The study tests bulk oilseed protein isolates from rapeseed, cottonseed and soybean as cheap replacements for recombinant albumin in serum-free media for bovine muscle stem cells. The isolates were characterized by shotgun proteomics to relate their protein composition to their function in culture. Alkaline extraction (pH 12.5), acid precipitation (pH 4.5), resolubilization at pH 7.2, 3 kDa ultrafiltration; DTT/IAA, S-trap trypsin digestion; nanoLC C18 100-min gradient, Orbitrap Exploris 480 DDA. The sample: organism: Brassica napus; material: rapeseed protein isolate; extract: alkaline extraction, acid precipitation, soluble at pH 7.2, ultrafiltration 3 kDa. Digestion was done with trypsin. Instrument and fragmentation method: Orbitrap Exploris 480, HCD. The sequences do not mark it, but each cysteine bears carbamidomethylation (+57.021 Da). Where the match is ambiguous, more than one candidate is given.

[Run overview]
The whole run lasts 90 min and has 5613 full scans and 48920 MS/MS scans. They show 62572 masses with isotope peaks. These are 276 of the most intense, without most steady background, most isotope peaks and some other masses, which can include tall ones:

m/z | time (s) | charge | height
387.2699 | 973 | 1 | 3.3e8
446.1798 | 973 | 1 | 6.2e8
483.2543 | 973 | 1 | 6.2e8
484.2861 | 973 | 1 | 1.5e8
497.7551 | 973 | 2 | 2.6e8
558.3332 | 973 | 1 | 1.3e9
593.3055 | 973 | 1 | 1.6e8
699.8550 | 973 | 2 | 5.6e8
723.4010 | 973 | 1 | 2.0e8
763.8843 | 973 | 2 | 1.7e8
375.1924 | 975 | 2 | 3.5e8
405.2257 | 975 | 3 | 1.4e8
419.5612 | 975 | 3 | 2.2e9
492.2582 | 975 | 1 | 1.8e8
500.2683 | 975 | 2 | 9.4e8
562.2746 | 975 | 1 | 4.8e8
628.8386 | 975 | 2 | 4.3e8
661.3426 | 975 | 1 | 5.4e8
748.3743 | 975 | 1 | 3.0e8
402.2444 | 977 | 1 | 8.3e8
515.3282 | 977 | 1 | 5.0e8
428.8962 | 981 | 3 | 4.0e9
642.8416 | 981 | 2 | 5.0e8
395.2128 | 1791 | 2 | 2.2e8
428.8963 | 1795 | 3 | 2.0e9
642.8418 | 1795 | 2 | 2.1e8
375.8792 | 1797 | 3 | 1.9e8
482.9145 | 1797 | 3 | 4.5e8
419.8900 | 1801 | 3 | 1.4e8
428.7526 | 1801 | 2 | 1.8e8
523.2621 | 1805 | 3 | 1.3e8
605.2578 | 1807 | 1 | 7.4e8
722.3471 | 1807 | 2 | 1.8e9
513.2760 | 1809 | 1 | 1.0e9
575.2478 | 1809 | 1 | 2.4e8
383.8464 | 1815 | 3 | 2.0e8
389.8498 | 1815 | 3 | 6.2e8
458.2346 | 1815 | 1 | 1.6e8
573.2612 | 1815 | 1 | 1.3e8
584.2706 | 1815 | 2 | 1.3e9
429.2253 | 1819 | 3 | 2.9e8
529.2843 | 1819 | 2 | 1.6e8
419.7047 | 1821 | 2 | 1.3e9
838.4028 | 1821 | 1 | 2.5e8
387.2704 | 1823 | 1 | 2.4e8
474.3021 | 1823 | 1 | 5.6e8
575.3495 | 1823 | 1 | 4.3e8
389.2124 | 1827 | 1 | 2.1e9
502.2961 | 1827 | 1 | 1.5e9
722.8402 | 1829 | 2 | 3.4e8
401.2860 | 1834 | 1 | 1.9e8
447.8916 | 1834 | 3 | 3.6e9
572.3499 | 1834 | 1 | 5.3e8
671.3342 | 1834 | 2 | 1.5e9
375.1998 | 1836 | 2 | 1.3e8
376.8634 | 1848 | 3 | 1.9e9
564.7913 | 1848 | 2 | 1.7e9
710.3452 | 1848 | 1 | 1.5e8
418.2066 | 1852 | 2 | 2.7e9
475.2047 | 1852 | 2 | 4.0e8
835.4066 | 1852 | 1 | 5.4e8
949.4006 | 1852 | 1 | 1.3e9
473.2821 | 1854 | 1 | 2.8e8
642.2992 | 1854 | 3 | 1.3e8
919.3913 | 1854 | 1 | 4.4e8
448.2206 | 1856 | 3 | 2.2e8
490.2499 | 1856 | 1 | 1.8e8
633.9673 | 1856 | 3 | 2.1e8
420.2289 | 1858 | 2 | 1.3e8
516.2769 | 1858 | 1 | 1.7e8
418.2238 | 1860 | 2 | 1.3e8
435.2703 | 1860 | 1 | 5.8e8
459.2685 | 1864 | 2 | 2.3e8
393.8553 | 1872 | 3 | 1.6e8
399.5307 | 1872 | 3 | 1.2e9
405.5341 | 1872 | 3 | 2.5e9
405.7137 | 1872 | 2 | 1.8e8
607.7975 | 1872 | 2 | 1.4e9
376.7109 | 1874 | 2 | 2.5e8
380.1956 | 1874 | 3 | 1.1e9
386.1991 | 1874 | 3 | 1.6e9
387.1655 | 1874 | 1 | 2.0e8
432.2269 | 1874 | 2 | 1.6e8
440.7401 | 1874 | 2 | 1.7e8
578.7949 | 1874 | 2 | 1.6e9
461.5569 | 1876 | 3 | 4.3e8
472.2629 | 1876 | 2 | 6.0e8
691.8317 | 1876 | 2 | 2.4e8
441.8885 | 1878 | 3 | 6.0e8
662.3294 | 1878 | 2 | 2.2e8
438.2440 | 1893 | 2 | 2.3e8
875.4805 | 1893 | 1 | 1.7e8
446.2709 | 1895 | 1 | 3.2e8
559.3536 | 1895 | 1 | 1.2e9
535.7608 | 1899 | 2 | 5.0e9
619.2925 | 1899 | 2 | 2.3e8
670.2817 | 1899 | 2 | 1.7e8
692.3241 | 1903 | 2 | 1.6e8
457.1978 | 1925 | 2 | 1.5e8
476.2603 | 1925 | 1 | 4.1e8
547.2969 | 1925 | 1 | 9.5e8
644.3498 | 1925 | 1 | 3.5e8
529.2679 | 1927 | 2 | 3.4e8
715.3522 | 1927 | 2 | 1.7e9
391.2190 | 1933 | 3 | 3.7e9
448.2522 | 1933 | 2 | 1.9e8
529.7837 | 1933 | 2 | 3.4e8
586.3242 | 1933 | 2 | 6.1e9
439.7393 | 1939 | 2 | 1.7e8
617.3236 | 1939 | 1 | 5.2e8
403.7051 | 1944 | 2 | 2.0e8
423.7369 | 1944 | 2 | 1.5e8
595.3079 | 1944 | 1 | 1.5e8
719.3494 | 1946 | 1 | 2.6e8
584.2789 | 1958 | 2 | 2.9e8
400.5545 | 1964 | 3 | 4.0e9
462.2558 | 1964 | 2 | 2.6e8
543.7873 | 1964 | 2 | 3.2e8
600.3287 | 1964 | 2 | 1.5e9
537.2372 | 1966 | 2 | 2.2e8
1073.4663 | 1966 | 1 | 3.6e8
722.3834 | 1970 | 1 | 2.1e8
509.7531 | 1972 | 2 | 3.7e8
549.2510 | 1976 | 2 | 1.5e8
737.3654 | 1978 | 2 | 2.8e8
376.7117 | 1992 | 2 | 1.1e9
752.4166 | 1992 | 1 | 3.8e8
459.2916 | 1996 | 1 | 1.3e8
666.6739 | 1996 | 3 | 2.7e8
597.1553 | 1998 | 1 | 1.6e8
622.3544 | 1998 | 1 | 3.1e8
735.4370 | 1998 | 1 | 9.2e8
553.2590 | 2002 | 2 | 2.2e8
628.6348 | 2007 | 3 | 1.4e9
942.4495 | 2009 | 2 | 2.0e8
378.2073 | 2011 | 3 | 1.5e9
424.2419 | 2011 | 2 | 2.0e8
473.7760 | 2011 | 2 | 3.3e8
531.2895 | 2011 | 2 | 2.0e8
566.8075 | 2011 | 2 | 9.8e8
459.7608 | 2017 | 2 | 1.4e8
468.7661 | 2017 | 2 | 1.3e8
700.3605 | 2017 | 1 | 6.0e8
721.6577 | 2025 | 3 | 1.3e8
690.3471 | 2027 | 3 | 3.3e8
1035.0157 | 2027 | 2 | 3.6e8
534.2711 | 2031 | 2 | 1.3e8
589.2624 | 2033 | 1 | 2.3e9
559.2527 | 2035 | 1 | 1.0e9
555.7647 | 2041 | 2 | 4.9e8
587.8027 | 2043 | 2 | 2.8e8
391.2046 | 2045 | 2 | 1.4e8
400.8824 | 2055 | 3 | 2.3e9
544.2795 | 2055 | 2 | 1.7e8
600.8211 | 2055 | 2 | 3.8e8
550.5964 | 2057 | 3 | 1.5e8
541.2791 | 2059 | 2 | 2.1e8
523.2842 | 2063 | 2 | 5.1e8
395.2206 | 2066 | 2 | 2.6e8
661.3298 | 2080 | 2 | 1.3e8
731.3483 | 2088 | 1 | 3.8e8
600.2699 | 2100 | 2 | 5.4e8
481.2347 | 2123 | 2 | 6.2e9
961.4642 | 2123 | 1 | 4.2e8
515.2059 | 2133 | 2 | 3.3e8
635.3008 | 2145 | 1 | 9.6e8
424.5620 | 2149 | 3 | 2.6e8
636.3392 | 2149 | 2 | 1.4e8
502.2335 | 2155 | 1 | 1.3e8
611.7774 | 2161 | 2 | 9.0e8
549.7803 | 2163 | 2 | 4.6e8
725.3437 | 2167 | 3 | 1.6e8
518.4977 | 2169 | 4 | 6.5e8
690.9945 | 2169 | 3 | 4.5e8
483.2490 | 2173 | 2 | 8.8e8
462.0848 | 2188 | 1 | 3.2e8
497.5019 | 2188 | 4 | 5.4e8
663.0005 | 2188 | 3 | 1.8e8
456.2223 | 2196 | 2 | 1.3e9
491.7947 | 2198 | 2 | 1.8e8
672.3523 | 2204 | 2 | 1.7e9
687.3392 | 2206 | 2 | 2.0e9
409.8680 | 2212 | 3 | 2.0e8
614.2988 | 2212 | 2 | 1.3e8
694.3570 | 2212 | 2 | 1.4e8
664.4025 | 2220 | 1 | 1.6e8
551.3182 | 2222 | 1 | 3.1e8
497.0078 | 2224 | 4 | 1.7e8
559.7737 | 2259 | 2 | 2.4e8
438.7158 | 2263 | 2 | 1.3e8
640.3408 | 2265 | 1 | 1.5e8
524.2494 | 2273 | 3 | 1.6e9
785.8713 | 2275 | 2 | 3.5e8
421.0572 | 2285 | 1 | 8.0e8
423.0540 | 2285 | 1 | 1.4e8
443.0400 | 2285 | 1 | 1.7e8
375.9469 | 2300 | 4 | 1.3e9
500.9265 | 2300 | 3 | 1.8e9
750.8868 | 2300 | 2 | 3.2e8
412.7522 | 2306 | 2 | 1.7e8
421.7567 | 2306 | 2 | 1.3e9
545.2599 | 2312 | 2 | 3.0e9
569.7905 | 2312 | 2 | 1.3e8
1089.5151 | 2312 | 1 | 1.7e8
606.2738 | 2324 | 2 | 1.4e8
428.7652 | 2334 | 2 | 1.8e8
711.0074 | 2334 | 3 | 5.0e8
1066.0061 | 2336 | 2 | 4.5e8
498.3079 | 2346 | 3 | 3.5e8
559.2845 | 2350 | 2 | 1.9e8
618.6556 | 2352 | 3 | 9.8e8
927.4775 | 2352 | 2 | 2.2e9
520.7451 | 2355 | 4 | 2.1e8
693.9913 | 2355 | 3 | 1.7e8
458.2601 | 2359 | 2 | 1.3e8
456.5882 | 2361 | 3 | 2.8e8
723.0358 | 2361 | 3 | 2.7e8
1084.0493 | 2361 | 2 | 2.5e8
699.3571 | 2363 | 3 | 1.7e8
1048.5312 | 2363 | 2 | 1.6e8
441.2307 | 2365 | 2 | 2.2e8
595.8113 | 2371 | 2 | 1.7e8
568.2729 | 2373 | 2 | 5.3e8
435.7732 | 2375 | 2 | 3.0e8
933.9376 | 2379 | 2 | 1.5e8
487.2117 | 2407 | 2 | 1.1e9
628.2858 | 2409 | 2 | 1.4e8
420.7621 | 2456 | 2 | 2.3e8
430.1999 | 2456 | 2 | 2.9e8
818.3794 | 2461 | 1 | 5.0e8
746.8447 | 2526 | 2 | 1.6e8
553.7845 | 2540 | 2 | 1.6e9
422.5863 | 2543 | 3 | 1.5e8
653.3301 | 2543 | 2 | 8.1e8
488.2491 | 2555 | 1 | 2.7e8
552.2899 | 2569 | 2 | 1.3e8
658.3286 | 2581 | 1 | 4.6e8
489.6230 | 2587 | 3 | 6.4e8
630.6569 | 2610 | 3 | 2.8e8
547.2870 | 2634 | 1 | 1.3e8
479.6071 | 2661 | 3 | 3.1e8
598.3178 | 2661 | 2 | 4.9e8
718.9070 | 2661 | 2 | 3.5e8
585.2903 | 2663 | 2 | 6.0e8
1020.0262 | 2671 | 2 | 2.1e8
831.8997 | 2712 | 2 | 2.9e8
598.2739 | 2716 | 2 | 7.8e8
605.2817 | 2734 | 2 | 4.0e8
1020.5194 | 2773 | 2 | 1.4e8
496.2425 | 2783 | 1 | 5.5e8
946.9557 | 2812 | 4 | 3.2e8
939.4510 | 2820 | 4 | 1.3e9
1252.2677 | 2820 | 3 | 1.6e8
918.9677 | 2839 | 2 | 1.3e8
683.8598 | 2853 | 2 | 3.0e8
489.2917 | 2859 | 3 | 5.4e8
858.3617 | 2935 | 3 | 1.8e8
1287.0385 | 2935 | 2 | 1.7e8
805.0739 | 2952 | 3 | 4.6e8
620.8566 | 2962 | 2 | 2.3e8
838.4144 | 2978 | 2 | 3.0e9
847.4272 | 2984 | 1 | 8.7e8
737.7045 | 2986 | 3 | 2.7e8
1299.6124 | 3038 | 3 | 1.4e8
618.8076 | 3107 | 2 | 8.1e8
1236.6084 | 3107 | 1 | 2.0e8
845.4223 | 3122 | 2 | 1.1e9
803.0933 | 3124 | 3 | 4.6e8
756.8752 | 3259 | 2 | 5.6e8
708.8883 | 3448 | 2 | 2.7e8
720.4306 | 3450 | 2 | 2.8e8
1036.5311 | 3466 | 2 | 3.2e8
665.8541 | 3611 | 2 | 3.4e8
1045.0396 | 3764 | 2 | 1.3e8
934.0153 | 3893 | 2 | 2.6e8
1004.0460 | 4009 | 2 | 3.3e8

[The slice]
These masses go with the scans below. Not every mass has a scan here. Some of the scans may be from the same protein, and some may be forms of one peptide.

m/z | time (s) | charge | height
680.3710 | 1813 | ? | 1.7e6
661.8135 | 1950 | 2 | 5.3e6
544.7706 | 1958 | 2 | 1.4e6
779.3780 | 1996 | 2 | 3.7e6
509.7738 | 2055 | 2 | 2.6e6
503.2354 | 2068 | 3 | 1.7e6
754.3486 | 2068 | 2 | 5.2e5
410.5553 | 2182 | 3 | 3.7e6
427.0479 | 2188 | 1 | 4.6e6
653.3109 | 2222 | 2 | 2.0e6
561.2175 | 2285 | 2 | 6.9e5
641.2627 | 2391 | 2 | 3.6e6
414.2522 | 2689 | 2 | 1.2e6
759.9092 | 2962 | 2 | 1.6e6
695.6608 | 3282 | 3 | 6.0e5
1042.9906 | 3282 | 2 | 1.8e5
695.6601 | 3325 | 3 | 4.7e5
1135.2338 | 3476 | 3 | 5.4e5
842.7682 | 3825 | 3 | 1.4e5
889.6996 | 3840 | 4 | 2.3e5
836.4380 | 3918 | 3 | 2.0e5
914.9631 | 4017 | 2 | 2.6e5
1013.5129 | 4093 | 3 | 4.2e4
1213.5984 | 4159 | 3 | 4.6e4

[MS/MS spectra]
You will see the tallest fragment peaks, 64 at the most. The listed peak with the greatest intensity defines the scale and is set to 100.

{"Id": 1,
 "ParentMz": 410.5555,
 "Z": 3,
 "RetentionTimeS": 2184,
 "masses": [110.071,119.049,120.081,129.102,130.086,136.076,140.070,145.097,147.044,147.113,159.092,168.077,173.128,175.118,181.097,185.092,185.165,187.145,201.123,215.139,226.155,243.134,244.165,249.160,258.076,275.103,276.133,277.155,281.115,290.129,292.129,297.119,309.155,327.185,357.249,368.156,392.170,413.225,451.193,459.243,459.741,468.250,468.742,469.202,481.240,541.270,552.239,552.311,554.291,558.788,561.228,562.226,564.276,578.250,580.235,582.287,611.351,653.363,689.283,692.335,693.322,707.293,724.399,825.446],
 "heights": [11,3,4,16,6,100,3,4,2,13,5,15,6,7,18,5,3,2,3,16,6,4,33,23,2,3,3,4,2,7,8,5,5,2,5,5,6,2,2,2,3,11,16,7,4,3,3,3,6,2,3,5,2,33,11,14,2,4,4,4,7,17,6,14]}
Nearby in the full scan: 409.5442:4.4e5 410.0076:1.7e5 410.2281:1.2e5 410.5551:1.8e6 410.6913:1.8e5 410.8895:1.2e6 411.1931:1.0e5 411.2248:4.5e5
Proposed sequence: not identified

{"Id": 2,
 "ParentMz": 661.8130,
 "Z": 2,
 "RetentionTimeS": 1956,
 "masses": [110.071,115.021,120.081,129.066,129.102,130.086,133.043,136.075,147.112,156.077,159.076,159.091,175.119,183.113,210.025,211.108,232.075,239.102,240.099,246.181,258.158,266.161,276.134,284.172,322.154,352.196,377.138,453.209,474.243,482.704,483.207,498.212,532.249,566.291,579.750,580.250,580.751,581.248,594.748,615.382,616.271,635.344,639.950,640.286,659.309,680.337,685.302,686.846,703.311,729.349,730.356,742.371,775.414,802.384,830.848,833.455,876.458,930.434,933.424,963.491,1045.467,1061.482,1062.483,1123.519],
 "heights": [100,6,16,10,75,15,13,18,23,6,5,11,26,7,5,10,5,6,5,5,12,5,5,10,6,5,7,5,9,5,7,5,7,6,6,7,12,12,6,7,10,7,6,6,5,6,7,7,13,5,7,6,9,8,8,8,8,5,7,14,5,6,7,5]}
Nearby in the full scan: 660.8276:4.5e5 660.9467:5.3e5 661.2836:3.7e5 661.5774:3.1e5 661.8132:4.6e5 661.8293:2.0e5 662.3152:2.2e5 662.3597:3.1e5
Proposed sequence: AGACSTCAGQIVK, probability 90%
Source protein: Ferredoxin (DARMORV10_C04P56770.1, A0A816JNN0)
Peak labels:
y1-H2O 129.102
y1 147.112
y1-NH3 130.086
y9 963.491
imm. C(cam) 133.043
b2 129.066
y7 775.414
y8 876.458
y6 615.382
y10 1123.519
y2 246.181

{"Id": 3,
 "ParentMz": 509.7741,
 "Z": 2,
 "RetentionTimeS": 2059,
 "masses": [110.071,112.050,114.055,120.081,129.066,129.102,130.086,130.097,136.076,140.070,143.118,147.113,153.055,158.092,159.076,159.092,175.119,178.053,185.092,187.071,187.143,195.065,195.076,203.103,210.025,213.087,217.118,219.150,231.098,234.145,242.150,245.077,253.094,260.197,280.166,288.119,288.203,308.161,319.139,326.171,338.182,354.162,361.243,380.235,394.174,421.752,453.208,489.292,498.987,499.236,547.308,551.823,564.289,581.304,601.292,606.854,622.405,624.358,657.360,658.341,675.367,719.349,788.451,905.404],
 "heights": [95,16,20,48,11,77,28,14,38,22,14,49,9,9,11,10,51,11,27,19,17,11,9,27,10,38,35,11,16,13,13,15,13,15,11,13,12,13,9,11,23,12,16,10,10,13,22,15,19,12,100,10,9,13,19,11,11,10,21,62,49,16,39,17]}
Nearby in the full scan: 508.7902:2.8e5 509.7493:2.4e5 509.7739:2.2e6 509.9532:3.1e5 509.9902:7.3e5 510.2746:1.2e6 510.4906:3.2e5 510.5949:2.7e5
Proposed sequence: ETLQGETLK, probability 95%
Source protein: Proteasome subunit alpha type (HID58_086157, A0ABQ7XPM9)
Peak labels:
y5 547.308
y1-H2O 129.102
y6-NH3 658.341
y6 675.367
y1 147.113
y7 788.451
b2-H2O 213.087
y1-NH3 130.086
a2 203.103
y6-H2O 657.360
b2 231.098
y3 361.243
y2 260.197
internal GET 288.119
b3-H2O 326.171

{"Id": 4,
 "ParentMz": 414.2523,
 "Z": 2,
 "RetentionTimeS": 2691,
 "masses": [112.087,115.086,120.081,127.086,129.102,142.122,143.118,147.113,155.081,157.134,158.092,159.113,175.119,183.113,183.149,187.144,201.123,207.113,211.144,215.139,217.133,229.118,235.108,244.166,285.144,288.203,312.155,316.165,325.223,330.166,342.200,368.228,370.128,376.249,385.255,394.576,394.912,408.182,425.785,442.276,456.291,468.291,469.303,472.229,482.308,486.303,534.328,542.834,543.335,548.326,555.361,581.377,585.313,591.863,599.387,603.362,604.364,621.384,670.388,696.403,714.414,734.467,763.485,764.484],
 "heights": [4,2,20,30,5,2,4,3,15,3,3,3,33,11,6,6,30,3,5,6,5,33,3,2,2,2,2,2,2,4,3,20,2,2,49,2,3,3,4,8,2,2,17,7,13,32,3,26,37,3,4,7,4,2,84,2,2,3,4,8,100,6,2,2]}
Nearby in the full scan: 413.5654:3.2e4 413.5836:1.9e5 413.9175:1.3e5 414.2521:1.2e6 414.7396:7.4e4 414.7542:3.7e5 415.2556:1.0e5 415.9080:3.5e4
Proposed sequence: IDLTPIR, probability 99%
Source protein: Iron-sulfur cluster assembly protein (HID58_001224, A0ABQ8EJW1)
Peak labels:
y6 714.414
y5 599.387
y3 385.255
y1 175.119
b2 229.118
y4 486.303
a2 201.123
y3-NH3 368.228
y6-H2O 696.403
y5-H2O 581.377
internal PI-CO 183.149
internal LT-CO 187.144
internal LT 215.139
internal PI 211.144
internal DLT 330.166
imm. R-NH3 112.087
y1-NH3 158.092
b3 342.200
internal DLT-H2O 312.155
y4-H2O 468.291
y2 288.203

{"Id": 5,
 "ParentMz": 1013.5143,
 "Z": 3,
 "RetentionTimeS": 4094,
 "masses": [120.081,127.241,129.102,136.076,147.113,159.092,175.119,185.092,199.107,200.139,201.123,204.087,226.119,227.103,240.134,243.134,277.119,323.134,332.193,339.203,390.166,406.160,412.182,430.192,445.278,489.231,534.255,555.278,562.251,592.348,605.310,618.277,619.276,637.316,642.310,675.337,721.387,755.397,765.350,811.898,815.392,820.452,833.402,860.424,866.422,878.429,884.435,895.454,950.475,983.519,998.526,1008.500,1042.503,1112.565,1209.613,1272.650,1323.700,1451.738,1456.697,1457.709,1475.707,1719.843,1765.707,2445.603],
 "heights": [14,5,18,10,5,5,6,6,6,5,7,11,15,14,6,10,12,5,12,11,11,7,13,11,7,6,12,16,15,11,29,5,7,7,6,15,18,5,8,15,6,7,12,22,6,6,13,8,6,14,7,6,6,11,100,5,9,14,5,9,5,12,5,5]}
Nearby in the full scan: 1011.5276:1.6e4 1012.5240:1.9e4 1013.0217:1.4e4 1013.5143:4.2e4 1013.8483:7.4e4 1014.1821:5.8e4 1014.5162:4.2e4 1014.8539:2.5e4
Proposed sequence: FEEGVIGTPQLTDSIEIPEYVEFLGQK, probability 99%
Source protein: Iron-sulfur cluster assembly protein (HID58_001224, A0ABQ8EJW1)
Peak labels:
y10 1209.613
y10²⁺ 605.310
y1-H2O 129.102
y6 721.387
internal PQLTD 555.278
b6 675.337
internal PQ 226.119
b5 562.251
y12 1451.738
internal PE 227.103
y8 983.519
imm. F 120.081
b8 833.402
y3 332.193
b2 277.119
a5 534.255
y5 592.348
internal PQL 339.203
internal PEY 390.166
y9 1112.565
imm. Y 136.076
internal IE 243.134
b14-H2O iso1 1457.709
y4 445.278
y7 820.452
b3 406.160
internal SI 201.123
internal TP 199.107
internal PEYV 489.231
internal PQLTDS 642.310
b8-H2O 815.392
b12 1272.650
y1 147.113
b14-H2O 1456.697
internal PEYVE 618.277

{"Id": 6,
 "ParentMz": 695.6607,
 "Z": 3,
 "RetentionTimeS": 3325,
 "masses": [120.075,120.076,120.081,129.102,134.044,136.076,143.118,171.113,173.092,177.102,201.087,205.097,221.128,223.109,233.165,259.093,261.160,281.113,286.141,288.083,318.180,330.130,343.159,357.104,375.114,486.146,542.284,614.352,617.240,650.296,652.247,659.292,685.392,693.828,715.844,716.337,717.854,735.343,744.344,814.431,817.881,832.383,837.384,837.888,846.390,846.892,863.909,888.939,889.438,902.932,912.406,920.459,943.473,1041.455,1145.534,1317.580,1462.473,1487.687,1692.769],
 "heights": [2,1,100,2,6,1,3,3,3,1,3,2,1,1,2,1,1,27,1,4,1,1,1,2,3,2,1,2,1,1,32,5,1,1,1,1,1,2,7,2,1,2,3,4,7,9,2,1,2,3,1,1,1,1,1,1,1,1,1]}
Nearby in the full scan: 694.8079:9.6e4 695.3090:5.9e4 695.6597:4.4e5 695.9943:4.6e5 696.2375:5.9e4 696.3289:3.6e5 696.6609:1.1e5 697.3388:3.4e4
Proposed sequence: KKEEVAEESDGDLGFGLFD, probability 99%
Source protein: BnaA09g51520D protein (BnaA09g51520D, A0A078H4X7)
Peak labels:
imm. F 120.081
y2 281.113
b16²⁺ iso1 846.892
b14²⁺ 744.344
b16²⁺ 846.390
y1 134.044
b12²⁺ 659.292
b16-H2O²⁺ iso1 837.888
internal DGD 288.083
internal AE 201.087
b17²⁺ 902.932
internal SDGD 375.114
internal VA 171.113
internal AE-CO 173.092
internal VA-CO 143.118
b16-H2O²⁺ 837.384
b2²⁺ 129.102
b7 814.431
b5 614.352
b14-H2O²⁺ 735.343
internal GF 205.097
internal LF-CO 233.165
internal EE 259.093
b12 1317.580
internal GDL 286.141
internal AEE 330.130
b6 685.392
b14 1487.687
b8 943.473
internal LF 261.160
b15²⁺ 817.881
internal GDLG 343.159
internal GF-CO 177.102
internal LGF 318.180
b10 1145.534

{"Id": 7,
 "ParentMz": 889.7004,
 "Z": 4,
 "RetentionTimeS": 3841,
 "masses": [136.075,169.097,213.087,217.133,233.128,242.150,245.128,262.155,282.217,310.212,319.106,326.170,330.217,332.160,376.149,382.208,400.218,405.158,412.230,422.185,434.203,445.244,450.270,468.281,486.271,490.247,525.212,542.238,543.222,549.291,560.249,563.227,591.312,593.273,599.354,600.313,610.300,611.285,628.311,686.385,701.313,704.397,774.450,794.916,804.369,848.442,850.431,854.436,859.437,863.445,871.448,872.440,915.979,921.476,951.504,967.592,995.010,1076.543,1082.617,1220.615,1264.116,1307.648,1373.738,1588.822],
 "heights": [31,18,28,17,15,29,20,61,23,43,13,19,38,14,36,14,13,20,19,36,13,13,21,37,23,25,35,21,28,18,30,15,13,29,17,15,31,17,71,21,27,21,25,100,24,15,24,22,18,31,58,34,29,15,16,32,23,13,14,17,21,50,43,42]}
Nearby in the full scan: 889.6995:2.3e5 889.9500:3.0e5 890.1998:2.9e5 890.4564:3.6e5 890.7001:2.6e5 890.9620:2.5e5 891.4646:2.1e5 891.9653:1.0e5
Proposed sequence: IQTFTLPDLPYDYSALEPAISGEIMQIHHQK, probability 99%
Source protein: Superoxide dismutase (HID58_003658, A0ABQ8ER16)
Peak labels:
y14²⁺ 794.916
y11 1307.648
y14 1588.822
internal PYD 376.149
imm. Y 136.075
b2 242.150
y16²⁺ 915.979
internal PDLPYD 701.313
y15-H2O²⁺ 850.431
internal IMQI 486.271
y18²⁺ 995.010
b6 704.397
b6-H2O 686.385
y22²⁺ 1264.116
b3-NH3 326.170
y3 412.230
y15²⁺ 859.437
y4 549.291
y10 1220.615
y17²⁺ 951.504
y7 921.476
y19²⁺ 1076.543
b5 591.312

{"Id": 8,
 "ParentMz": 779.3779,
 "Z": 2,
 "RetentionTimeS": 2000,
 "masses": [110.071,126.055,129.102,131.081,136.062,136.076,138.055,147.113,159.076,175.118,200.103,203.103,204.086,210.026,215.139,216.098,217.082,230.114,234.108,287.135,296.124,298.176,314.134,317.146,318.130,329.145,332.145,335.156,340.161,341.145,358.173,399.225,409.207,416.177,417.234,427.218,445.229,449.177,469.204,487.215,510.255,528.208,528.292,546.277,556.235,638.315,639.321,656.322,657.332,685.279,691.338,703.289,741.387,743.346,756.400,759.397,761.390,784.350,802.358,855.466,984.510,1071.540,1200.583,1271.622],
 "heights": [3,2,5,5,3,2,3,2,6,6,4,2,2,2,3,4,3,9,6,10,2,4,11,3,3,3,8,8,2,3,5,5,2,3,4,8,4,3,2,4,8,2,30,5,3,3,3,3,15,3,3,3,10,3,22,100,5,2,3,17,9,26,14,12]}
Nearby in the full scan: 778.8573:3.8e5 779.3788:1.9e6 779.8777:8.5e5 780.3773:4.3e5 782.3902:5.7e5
Proposed sequence: SAQAESEVVEPQQR, probability 99%
Source protein: hypothetical protein (DARMORV10_C03P27640.1, A0A816I5R8)
Peak labels:
y4 528.292
y9 1071.540
y6 756.400
y7 855.466
y5 657.332
y10 1200.583
y11 1271.622
b3 287.135
y8 984.510
y1 175.118
b2 159.076
b4 358.173
a2 131.081
internal AQ 200.103
b5 487.215
internal ES 217.082
y5-H2O 639.321
internal QAE 329.145
b4-NH3 341.145
y12-H2O²⁺ 691.338
b8 802.358
b6-H2O 556.235
b7-H2O 685.279
internal QAES 416.177
b7 703.289
b5-H2O 469.204
b4-H2O 340.161
b8-H2O 784.350

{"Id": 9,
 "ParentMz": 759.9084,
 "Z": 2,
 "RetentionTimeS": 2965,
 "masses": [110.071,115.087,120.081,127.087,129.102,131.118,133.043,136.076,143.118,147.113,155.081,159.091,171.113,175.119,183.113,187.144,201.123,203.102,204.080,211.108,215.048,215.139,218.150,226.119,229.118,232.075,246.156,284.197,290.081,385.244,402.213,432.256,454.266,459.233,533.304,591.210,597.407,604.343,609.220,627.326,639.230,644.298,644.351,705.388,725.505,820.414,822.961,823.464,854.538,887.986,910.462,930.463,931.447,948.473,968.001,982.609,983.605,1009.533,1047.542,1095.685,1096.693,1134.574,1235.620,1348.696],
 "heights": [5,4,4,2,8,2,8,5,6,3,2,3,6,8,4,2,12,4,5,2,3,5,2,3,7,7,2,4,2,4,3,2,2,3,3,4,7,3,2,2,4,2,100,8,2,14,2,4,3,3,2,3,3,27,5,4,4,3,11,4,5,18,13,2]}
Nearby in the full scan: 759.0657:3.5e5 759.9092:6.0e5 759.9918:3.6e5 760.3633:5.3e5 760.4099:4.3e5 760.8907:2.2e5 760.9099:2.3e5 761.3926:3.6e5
Proposed sequence: GLLTSVQDTATSVAR, probability 99%
Source protein: Iron-sulfur cluster assembly protein (HID58_001224, A0ABQ8EJW1)
Peak labels:
y9 948.473
y11 1134.574
y8 820.414
y12 1235.620
y10 1047.542
y1 175.119
y7 705.388
a2 143.118
b2 171.113
b3 284.197
b4 385.244
y5 533.304
y6 604.343
y9-H2O 930.463
y9-NH3 931.447
b5-H2O 454.266
y4 432.256
y2 246.156
y13 1348.696

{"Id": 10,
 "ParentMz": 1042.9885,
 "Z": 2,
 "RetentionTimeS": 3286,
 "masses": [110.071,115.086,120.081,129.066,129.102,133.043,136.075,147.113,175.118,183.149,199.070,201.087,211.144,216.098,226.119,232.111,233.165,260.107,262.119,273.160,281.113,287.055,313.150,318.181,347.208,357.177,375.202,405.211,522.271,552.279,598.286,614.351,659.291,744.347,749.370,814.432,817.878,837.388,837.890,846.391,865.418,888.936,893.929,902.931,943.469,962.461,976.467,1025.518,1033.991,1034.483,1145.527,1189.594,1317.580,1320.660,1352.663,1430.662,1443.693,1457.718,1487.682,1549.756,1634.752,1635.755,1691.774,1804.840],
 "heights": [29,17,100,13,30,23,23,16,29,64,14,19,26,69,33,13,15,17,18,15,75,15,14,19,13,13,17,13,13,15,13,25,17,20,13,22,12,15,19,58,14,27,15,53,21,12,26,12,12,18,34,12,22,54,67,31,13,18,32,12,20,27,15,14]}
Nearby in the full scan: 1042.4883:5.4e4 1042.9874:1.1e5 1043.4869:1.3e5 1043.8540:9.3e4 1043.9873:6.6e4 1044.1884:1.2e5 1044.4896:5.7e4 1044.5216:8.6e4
Same neutral mass as scan 6, in a different charge state. Recurring here: that scan's b12, b12²⁺, b14, b14²⁺, b15²⁺, b16²⁺, b17²⁺ and y2.
Proposed sequence: KKEEVAEESDGDLGFGLFD, probability 99%
Source protein: BnaA09g51520D protein (BnaA09g51520D, A0A078H4X7)
Peak labels:
imm. F 120.081
y2 281.113
b16²⁺ 846.391
b17²⁺ 902.931
b10 1145.527
b14 1487.682
b13 1430.662
b15 iso1 1635.755
b18²⁺ 976.467
b5 614.351
b12 1317.580
b7 814.432
b8 943.469
b15 1634.752
b14²⁺ 744.347
b16-H2O²⁺ iso1 837.890
internal AE 201.087
internal LGF 318.181
internal GFG 262.119
internal LGFG 375.202
b12²⁺ 659.291
b16-H2O²⁺ 837.388
b16 1691.774
b17-H2O²⁺ 893.929
b17 1804.840
y5 598.286
b15²⁺ 817.878

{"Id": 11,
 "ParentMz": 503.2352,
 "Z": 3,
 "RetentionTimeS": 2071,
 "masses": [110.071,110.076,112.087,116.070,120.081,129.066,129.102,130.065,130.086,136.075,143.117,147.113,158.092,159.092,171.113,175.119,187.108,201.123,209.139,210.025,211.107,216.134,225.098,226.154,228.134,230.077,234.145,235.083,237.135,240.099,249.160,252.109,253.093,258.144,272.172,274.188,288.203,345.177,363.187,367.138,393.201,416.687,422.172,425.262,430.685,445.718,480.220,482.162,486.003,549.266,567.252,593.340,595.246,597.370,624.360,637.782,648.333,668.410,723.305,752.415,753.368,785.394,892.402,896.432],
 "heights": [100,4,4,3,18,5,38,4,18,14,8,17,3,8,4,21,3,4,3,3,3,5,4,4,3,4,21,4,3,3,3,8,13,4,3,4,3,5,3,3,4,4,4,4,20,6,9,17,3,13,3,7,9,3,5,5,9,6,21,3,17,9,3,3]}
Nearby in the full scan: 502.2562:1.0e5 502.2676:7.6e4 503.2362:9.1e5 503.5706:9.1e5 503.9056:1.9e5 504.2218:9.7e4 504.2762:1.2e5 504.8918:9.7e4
Proposed sequence: HNDDIQHVWESK, probability 99%
Source protein: Endoplasmin homolog (DARMORV10_C01P19440.1, A0A816RFR8)
Peak labels:
imm. H 110.071
y1-H2O 129.102
y2 234.145
b6 723.305
b7²⁺ 430.685
y1-NH3 130.086
y1 147.113
b4 482.162
y4 549.266
b8²⁺ 480.220
b5 595.246
y5 648.333
y6 785.394
b2 252.109
imm. W 159.092
b10²⁺ 637.782
y2-H2O 216.134
y3-H2O 345.177
internal ND 230.077
b2-NH3 235.083
y6²⁺ 393.201
b7-NH3²⁺ 422.172
internal HV 237.135
a5 567.252
y3 363.187
internal HV-CO 209.139
b3 367.138
y7-NH3 896.432

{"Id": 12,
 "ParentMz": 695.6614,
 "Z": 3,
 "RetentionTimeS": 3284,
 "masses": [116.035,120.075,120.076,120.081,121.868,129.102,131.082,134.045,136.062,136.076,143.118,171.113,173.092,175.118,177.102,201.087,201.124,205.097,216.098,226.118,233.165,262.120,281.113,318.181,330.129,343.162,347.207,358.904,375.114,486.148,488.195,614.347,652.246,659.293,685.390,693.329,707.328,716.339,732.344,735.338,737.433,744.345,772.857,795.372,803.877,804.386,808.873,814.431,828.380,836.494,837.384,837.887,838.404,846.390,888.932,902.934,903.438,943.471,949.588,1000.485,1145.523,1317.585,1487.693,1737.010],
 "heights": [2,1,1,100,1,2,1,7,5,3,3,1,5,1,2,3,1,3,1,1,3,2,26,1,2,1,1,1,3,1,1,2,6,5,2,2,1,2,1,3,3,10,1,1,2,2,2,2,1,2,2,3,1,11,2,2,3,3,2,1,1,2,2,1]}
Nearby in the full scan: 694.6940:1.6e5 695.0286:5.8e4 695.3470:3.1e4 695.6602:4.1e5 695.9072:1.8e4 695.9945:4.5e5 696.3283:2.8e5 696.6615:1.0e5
Same neutral mass as scan 10, in a different charge state and at about the same time. Shared peaks include scan 10's b10, b12, b12²⁺, b14, b14²⁺, b16²⁺, b17²⁺ and y2.
Proposed sequence: KKEEVAEESDGDLGFGLFD, probability 99%
Source protein: BnaA09g51520D protein (BnaA09g51520D, A0A078H4X7)
Peak labels:
imm. F 120.081
y2 281.113
b16²⁺ 846.390
b14²⁺ 744.345
y1 134.045
b12²⁺ 659.293
internal AE-CO 173.092
internal AE 201.087
internal SDGD 375.114
b17²⁺ iso1 903.438
b16-H2O²⁺ iso1 837.887
b8 943.471
b14-H2O²⁺ 735.338
internal GF 205.097
internal VA-CO 143.118
b2²⁺ 129.102
b6 685.390
internal GFG 262.120
b7 814.431
b12 1317.585
b17²⁺ 902.934
y1-H2O 116.035
b15-H2O²⁺ 808.873
internal GF-CO 177.102
internal AEE 330.129
b14 1487.693
b5 614.347
b16-H2O²⁺ 837.384
internal GDLG 343.162
internal VA 171.113
internal LGF 318.181
b10 1145.523
b13-NH3²⁺ 707.328

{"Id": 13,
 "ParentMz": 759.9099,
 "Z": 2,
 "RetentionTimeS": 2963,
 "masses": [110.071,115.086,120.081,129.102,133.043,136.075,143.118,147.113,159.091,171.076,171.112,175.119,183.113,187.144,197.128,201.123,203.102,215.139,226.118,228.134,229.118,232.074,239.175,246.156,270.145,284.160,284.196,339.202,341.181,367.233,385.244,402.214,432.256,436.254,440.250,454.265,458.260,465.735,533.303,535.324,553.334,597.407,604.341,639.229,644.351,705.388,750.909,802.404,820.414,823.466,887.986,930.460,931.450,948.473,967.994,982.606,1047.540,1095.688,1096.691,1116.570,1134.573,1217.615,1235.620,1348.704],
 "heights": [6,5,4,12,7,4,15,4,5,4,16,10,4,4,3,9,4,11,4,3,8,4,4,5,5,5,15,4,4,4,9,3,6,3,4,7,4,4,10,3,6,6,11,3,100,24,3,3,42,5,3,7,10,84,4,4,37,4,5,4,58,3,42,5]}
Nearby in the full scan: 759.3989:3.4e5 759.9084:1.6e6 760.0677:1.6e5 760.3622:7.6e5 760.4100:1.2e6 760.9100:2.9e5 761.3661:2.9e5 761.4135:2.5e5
Same precursor as scan 9 and at about the same time. Shared peaks include scan 9's y6, y7, y8, y9, y10, y11, y12 and y13.
Proposed sequence: GLLTSVQDTATSVAR, probability 99%
Source protein: Iron-sulfur cluster assembly protein (HID58_001224, A0ABQ8EJW1)
Peak labels:
y9 948.473
y11 1134.573
y8 820.414
y12 1235.620
y10 1047.540
y7 705.388
b2 171.112
b3 284.196
a2 143.118
y6 604.341
internal LT 215.139
y9-NH3 931.450
y1 175.119
y5 533.303
b4 385.244
b5-H2O 454.265
y9-H2O 930.460
y4 432.256
b6-H2O 553.334
y2 246.156
y13 1348.704
y9-H2O²⁺ 465.735
b4-H2O 367.233
internal LT-CO 187.144
y11-H2O 1116.570
internal LT-H2O 197.128
y12-H2O 1217.615
internal VQ 228.134
precursor-H2O²⁺ 750.909
y8-H2O 802.404

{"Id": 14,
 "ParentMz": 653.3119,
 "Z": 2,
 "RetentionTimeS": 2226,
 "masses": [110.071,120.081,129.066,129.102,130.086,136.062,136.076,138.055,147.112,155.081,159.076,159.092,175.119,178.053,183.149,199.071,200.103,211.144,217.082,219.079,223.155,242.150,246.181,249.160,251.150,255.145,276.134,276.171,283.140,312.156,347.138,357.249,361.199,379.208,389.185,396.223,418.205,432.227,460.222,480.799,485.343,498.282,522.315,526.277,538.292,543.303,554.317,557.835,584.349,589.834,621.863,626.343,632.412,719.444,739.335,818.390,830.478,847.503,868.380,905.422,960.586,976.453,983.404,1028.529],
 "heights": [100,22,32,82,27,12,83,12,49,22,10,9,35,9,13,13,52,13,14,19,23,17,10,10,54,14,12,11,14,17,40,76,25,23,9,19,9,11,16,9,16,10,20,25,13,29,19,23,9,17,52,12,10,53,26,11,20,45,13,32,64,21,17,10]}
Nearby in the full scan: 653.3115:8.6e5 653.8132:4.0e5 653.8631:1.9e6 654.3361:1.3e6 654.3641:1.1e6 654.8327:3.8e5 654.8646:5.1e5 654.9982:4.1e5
Proposed sequence: ESLASENVDDVK, probability 90%
Source protein: Endoplasmin homolog (DARMORV10_C01P19440.1, A0A816RFR8)
Peak labels:
y1-H2O 129.102
y1 147.112
y8 905.422
y1-NH3 130.086
y9 976.453
b3-H2O 312.156
b2 217.082
b2-H2O 199.071
y7 818.390
y2 246.181
Likely interfering peptide: GAAM[+15.9949]LQSFKPIK/2 at m/z 653.86, with b2 129.066, b3 200.103, b4 347.138, y3 357.249, b5 460.222, y4 485.343, y5 632.412, y6 719.444, y7 847.503, y8 960.586

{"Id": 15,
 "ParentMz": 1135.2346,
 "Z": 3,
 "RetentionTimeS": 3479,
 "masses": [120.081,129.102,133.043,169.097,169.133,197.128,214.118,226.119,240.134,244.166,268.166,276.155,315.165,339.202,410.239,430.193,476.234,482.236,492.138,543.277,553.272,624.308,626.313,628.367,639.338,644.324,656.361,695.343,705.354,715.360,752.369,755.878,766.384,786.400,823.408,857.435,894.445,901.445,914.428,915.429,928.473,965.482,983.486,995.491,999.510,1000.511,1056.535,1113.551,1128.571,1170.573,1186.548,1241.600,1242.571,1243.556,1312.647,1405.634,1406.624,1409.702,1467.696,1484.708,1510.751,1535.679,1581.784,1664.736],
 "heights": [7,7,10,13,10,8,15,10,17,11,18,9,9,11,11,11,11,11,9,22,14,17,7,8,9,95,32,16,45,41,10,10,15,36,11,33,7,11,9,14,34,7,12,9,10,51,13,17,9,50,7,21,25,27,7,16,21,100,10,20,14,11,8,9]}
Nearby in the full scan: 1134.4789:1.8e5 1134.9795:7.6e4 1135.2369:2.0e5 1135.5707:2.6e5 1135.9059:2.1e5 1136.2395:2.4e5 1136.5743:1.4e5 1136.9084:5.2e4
Proposed sequence: NVTDLIMNVGAGGGGGAPVAAATPAAGGGAAAAAPAAEEK, probability 99%
Source protein: BnaA09g51520D protein (BnaA09g51520D, A0A078H4X7)
Peak labels:
y17 1409.702
y6 644.324
b9 1000.511
y14 1170.573
y17²⁺ 705.354
y7 715.360
y8 786.400
y10 928.473
y9 857.435
b6 656.361
b5 543.277
y15 1241.600
b17 1484.708
internal APV 268.166
internal PAA 240.134
y13 1113.551
b2 214.118
y18 1510.751
internal AP 169.097
y12 1056.535
b9-NH3 983.486
y4 476.234
b4 430.193
b8 901.445
internal APVA 339.202
internal PVAAA 410.239
y11 999.510
y18²⁺ 755.878
b17-NH3 1467.696
internal GAP 226.119
internal PV-CO 169.133
b11 1128.571
y2 276.155
b3 315.165
b6-NH3 639.338
internal PV 197.128
a6 628.367
y6-H2O 626.313
y16 1312.647
y1-H2O 129.102

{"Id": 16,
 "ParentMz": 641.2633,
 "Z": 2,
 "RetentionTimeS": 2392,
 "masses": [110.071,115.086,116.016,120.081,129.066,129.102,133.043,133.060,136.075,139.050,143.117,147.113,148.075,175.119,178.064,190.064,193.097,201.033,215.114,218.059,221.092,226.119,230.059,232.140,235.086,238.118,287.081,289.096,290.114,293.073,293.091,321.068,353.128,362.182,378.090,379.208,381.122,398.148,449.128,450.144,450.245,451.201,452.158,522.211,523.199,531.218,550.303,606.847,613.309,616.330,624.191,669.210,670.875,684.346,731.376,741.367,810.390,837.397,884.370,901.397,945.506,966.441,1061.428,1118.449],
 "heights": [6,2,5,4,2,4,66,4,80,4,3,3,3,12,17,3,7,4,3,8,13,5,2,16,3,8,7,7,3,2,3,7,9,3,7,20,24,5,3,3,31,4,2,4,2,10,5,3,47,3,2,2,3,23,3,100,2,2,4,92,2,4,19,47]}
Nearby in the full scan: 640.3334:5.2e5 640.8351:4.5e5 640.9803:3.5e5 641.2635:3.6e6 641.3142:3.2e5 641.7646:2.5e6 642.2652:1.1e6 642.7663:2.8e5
Proposed sequence: YGCCGAYAFGR, probability 99%
Source protein: hypothetical protein (DARMORV10_C03P27640.1, A0A816I5R8)
Peak labels:
y7 741.367
y8 901.397
imm. Y 136.075
imm. C(cam) 133.043
y5 613.309
y10 1118.449
y4 450.245
b3 381.122
y6 684.346
y3 379.208
y9 1061.428
y2 232.140
b2 221.092
y1 175.119
y9²⁺ 531.218
a3 353.128
internal GC 218.059
a2 193.097
internal CC 321.068
internal CGA 289.096
internal GCC 378.090
y8-NH3 884.370
y8²⁺ 451.201
imm. F 120.081
y3-NH3 362.182
y2-NH3 215.114
internal CCGA 449.128
internal GC-CO 190.064
internal GA 129.066
internal CGAY 452.158
internal CC-CO 293.073
b6 669.210

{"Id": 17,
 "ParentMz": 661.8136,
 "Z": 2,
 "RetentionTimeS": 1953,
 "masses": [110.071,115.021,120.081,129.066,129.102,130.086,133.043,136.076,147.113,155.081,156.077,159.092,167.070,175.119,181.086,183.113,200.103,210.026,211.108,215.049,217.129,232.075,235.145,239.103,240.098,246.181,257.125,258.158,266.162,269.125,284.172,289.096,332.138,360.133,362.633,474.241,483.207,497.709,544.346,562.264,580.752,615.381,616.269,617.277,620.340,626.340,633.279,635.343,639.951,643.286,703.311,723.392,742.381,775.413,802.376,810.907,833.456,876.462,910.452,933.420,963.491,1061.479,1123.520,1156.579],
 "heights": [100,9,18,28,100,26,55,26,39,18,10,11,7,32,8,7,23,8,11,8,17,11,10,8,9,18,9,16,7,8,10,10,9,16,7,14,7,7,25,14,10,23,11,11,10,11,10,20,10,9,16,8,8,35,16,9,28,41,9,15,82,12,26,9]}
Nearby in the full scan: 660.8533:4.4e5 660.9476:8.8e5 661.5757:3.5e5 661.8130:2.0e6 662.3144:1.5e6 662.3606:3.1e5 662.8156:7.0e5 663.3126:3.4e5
The same precursor as scan 2 and at about the same time. Shared peaks include that scan's b2, y1, y2, y6, y7, y8, y9 and y10.
Proposed sequence: AGACSTCAGQIVK, probability 99%
Source protein: Ferredoxin (DARMORV10_C04P56770.1, A0A816JNN0)
Peak labels:
y1-H2O 129.102
y9 963.491
imm. C(cam) 133.043
y8 876.462
y1 147.113
y7 775.413
b2 129.066
y1-NH3 130.086
y10 1123.520
y5 544.346
y6 615.381
b3 200.103
y2 246.181
b4 360.133
y10²⁺ 562.264
internal GAC 289.096
internal AGQ 257.125
a4 332.138

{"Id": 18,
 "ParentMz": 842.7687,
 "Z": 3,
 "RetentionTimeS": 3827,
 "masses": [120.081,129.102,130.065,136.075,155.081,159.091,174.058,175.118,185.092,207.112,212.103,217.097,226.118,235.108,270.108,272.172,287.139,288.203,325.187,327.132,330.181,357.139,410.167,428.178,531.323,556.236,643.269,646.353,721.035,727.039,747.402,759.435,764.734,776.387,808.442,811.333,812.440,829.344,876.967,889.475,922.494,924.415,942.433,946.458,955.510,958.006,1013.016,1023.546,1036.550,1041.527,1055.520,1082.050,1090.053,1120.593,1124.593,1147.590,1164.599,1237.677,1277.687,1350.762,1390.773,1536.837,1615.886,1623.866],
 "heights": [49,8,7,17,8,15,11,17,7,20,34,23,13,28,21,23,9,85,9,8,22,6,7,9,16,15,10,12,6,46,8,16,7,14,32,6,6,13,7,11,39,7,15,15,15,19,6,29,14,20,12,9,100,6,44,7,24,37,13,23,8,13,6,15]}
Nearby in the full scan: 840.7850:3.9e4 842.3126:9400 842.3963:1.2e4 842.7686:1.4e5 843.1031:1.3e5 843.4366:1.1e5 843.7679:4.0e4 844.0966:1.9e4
Proposed sequence: FSLPGDSAQSWLLTTYLDKDIR, probability 70%; alternatively FSLPGDSAQSWLLTTYLDKDLR, probability 30%
I/L variants: identical fragment masses.
Source protein: Iron-sulfur cluster assembly protein (HID58_001224, A0ABQ8EJW1)
Peak labels, taking the likeliest candidate:
y19²⁺ 1090.053
y2 288.203
imm. F 120.081
y19³⁺ 727.039
y9 1124.593
y7 922.494
y10 1237.677
y8 1023.546
b2 235.108
b2-H2O 217.097
y11 1350.762
b3-H2O 330.181
internal PGD 270.108
a2 207.112
y18²⁺ 1041.527
y1 175.118
imm. Y 136.075
y6 759.435
y4 531.323
y13 1623.866
imm. W 159.091
y16²⁺ 955.510
internal PGDSAQ 556.236
y12 1536.837
y5 646.353
internal PGDSA 428.178
internal PG 155.081
y20³⁺ 764.734
internal PGDS 357.139
y17²⁺ 1013.016
y13²⁺ 812.440

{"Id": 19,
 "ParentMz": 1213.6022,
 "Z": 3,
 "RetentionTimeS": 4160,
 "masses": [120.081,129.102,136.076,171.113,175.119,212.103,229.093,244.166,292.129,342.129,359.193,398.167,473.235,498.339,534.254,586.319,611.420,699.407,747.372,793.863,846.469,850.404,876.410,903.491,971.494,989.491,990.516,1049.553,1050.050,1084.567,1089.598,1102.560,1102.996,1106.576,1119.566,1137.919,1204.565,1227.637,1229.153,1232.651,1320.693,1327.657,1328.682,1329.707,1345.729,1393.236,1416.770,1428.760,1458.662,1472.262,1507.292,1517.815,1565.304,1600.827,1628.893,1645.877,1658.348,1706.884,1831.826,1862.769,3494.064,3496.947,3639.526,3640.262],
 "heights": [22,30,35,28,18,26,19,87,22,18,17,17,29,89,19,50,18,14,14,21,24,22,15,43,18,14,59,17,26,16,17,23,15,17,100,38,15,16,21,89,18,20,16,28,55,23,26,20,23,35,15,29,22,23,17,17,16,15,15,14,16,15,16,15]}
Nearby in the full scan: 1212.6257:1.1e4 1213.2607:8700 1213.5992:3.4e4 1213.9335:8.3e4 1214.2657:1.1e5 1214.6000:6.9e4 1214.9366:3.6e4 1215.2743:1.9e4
Proposed sequence: VASDPEDESVKETAQLMYQTALIESGFILNDPK, probability 99%
Source protein: Endoplasmin homolog (DARMORV10_C01P19440.1, A0A816RFR8)
Peak labels:
y10 1119.566
y11 1232.651
y2 244.166
y9 990.516
y12 1345.729
y5 586.319
y8 903.491
imm. Y 136.076
y1-H2O 129.102
y4 473.235
y14 1517.815
b2 171.113
y13 1416.770
y7 846.469
b14 1458.662
b16²⁺ 850.404
imm. F 120.081
internal YQ 292.129
b15²⁺ 793.863
internal DPE 342.129
y3 359.193
y15 1645.877
b20-H2O²⁺ 1102.996
y6 699.407

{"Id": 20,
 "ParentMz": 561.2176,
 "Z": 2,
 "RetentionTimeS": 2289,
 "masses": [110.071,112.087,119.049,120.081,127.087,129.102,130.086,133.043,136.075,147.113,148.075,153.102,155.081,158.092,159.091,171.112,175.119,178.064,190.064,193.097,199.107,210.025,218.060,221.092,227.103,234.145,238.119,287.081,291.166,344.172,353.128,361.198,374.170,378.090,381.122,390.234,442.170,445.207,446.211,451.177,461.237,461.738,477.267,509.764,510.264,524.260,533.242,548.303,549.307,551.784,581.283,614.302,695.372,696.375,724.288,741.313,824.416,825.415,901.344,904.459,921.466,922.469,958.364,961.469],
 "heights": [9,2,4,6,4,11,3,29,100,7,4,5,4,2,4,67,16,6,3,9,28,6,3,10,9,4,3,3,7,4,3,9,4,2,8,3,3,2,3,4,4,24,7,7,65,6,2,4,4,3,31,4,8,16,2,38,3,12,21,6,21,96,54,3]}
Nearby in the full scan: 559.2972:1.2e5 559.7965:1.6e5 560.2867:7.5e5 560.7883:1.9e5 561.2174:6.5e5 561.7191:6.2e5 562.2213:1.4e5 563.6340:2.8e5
Proposed sequence: YGCCGYWR, probability 99%
Source protein: hypothetical protein (DARMORV10_C03P27640.1, A0A816I5R8)
Peak labels:
imm. Y 136.075
y7 958.364
y5 741.313
y4 581.283
imm. C(cam) 133.043
y6 901.344
y1 175.119
b2 221.092
a2 193.097
y2 361.198
b3 381.122
y3 524.260
y6²⁺ 451.177
imm. W 159.091
y2-NH3 344.172
a3 353.128
imm. R-NH3 112.087
y1-NH3 158.092
internal GCC 378.090
y5-NH3 724.288
Likely interfering peptide: TPPEFASVGSK/2 at m/z 560.29, with y1 147.113, b2 199.107, y2 234.145, y3 291.166, y4 390.234, y5 477.267, y6 548.303, y7 695.372, y8 824.416, y9 921.466

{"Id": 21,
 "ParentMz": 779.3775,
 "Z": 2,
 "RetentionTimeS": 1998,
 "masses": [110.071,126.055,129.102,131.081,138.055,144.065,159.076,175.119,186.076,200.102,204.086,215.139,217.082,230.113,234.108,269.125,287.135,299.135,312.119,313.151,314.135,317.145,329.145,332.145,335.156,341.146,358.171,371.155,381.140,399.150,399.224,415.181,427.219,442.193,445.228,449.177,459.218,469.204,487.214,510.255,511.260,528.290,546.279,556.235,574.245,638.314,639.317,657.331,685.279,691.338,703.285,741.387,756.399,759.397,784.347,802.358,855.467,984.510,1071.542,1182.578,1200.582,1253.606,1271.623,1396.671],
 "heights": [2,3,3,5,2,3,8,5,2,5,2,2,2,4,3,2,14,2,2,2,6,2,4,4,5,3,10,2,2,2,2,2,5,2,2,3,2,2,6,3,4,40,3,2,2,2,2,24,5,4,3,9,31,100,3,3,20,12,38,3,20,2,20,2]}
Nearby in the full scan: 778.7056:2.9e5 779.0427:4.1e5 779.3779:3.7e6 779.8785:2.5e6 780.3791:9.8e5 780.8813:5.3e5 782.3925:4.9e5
Same precursor as scan 8 and at about the same time. Shared peaks include scan 8's y4, y5, y6, y7, y8, y9, y10 and y11.
Proposed sequence: SAQAESEVVEPQQR, probability 99%
Source protein: hypothetical protein (DARMORV10_C03P27640.1, A0A816I5R8)
Peak labels:
y4 528.290
y9 1071.542
y6 756.399
y5 657.331
y7 855.467
y10 1200.582
y11 1271.623
b3 287.135
y8 984.510
b4 358.171
b2 159.076
b5 487.214
internal AQ 200.102
y1 175.119
a2 131.081
b7-H2O 685.279
y12-H2O²⁺ 691.338
internal QAE 329.145
y4-NH3 511.260
b8 802.358
y10-H2O 1182.578
b7 703.285
b4-NH3 341.146
b8-H2O 784.347
internal ES 217.082
b5-H2O 469.204
b6-H2O 556.235
b3-H2O 269.125
y5-H2O 639.317
b6 574.245
a5 459.218
y11-H2O 1253.606

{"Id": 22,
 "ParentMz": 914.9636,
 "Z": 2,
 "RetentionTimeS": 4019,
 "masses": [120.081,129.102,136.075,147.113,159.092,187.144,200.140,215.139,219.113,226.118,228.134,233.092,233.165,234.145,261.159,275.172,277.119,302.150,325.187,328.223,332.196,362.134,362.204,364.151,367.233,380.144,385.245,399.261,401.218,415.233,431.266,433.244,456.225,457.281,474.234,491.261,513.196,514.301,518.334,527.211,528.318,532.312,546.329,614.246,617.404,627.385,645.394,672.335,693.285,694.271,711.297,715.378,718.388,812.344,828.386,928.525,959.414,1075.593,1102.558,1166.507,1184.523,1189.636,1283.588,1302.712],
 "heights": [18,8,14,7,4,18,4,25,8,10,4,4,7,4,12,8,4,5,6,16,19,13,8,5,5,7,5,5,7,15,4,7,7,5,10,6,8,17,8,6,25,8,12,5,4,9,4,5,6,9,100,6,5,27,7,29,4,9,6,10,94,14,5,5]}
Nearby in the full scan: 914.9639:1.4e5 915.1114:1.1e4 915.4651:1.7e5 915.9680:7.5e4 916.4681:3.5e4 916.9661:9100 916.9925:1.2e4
Proposed sequence: YSEFINFPINLWASK, probability 99%
Source protein: Endoplasmin homolog (DARMORV10_C01P19440.1, A0A816RFR8)
Peak labels:
y8 928.525
imm. F 120.081
imm. Y 136.075
y10 1189.636
b3-H2O 362.134
y4-NH3 474.234
y9 1075.593
y1-H2O 129.102
y1 147.113
b3 380.144
internal PIN 325.187
b4 527.211
y4 491.261
y11 1302.712
y6 718.388
internal SEF 364.151
b2-H2O 233.092
imm. W 159.092
y2 234.145

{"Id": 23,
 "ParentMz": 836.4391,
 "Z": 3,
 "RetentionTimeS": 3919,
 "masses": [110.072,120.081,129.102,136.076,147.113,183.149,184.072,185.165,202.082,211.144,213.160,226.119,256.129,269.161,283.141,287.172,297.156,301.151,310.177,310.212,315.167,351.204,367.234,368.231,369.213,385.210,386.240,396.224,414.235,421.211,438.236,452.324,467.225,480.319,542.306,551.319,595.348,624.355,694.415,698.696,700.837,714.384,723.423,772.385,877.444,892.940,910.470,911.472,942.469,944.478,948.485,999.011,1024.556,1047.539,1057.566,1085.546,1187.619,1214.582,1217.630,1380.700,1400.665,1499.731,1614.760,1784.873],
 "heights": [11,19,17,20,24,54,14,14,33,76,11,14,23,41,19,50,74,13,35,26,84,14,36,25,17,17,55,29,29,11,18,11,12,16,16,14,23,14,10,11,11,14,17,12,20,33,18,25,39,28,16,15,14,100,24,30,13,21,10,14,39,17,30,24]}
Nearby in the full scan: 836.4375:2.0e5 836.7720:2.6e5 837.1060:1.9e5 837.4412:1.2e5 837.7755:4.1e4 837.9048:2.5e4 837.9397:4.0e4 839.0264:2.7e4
Proposed sequence: GGSLVPLVGIDVWEHAYYLQYK, probability 99%
Source protein: Superoxide dismutase (HID58_003658, A0ABQ8ER16)
Peak labels:
y17²⁺ 1047.539
b4 315.167
internal PL 211.144
b4-H2O 297.156
a5 386.240
internal PL-CO 183.149
a4 287.172
y10 1400.665
y15²⁺ 942.469
internal PLVG 367.234
y2 310.177
b3 202.082
y14²⁺ 892.940
y12 1614.760
y8 1085.546
b5-H2O 396.224
b5 414.235
internal LVP 310.212
y14 1784.873
y1 147.113
internal PLVGID 595.348
y9 1214.582
imm. Y 136.076
y6 877.444
y3 438.236
y1-H2O 129.102
internal VGID 385.210
y11 1499.731
y7 948.485
internal PLVGI 480.319
y16²⁺ 999.011
internal LV-CO 185.165
y4 551.319
y5 714.384
b3-H2O 184.072
y10²⁺ 700.837
imm. H 110.072
y3-NH3 421.211
internal LV 213.160

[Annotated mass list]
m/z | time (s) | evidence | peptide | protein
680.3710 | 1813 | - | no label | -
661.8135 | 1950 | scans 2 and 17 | AGACSTCAGQIVK | Ferredoxin (A0A816JNN0)
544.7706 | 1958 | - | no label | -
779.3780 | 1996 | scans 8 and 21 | SAQAESEVVEPQQR | hypothetical protein (A0A816I5R8)
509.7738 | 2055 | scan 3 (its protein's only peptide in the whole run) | ETLQGETLK | Proteasome subunit alpha type (A0ABQ7XPM9) (rests on one peptide)
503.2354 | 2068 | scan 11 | HNDDIQHVWESK | Endoplasmin homolog (A0A816RFR8)
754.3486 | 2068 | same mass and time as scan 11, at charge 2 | HNDDIQHVWESK | Endoplasmin homolog (A0A816RFR8)
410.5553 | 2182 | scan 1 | no label | -
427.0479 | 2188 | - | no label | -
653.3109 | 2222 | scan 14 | ESLASENVDDVK | Endoplasmin homolog (A0A816RFR8)
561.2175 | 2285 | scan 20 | YGCCGYWR | hypothetical protein (A0A816I5R8)
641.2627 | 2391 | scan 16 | YGCCGAYAFGR | hypothetical protein (A0A816I5R8)
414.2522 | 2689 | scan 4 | IDLTPIR | Iron-sulfur cluster assembly protein (A0ABQ8EJW1)
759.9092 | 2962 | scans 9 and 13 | GLLTSVQDTATSVAR | Iron-sulfur cluster assembly protein (A0ABQ8EJW1)
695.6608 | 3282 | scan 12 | KKEEVAEESDGDLGFGLFD | BnaA09g51520D protein (A0A078H4X7)
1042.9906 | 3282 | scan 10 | KKEEVAEESDGDLGFGLFD | BnaA09g51520D protein (A0A078H4X7)
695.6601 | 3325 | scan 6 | KKEEVAEESDGDLGFGLFD | BnaA09g51520D protein (A0A078H4X7)
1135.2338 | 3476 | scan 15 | NVTDLIMNVGAGGGGGAPVAAATPAAGGGAAAAAPAAEEK | BnaA09g51520D protein (A0A078H4X7)
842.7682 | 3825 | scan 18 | FSLPGDSAQSWLLTTYLDKDIR (I or L uncertain) | Iron-sulfur cluster assembly protein (A0ABQ8EJW1)
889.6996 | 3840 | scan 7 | IQTFTLPDLPYDYSALEPAISGEIMQIHHQK | Superoxide dismutase (A0ABQ8ER16)
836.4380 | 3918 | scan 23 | GGSLVPLVGIDVWEHAYYLQYK | Superoxide dismutase (A0ABQ8ER16)
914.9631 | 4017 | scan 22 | YSEFINFPINLWASK | Endoplasmin homolog (A0A816RFR8)
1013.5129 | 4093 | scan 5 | FEEGVIGTPQLTDSIEIPEYVEFLGQK | Iron-sulfur cluster assembly protein (A0ABQ8EJW1)
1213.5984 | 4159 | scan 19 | VASDPEDESVKETAQLMYQTALIESGFILNDPK | Endoplasmin homolog (A0A816RFR8)

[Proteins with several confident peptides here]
- Scans 4, 5, 9, 13 and 18: 4 peptides of Iron-sulfur cluster assembly protein (HID58_001224, A0ABQ8EJW1). These scans cover residues 410-458 and 468-489 of its 649 residues.
- Scans 6, 10, 12 and 15: 2 peptides of BnaA09g51520D protein (BnaA09g51520D, A0A078H4X7). These scans cover residues 55-113 of its 113 residues.
- Scans 7 and 23: 2 peptides of Superoxide dismutase (HID58_003658, A0ABQ8ER16). These scans cover residues 28-58 and 182-203 of its 231 residues.
- Scans 8, 16, 20 and 21: 3 peptides of hypothetical protein (DARMORV10_C03P27640.1, A0A816I5R8). These scans cover residues 55-65, 134-141 and 151-164 of its 201 residues.
- Scans 11, 14, 19 and 22: 4 peptides of Endoplasmin homolog (DARMORV10_C01P19440.1, A0A816RFR8). These scans cover residues 215-226, 272-286, 650-661 and 724-756 of its 822 residues.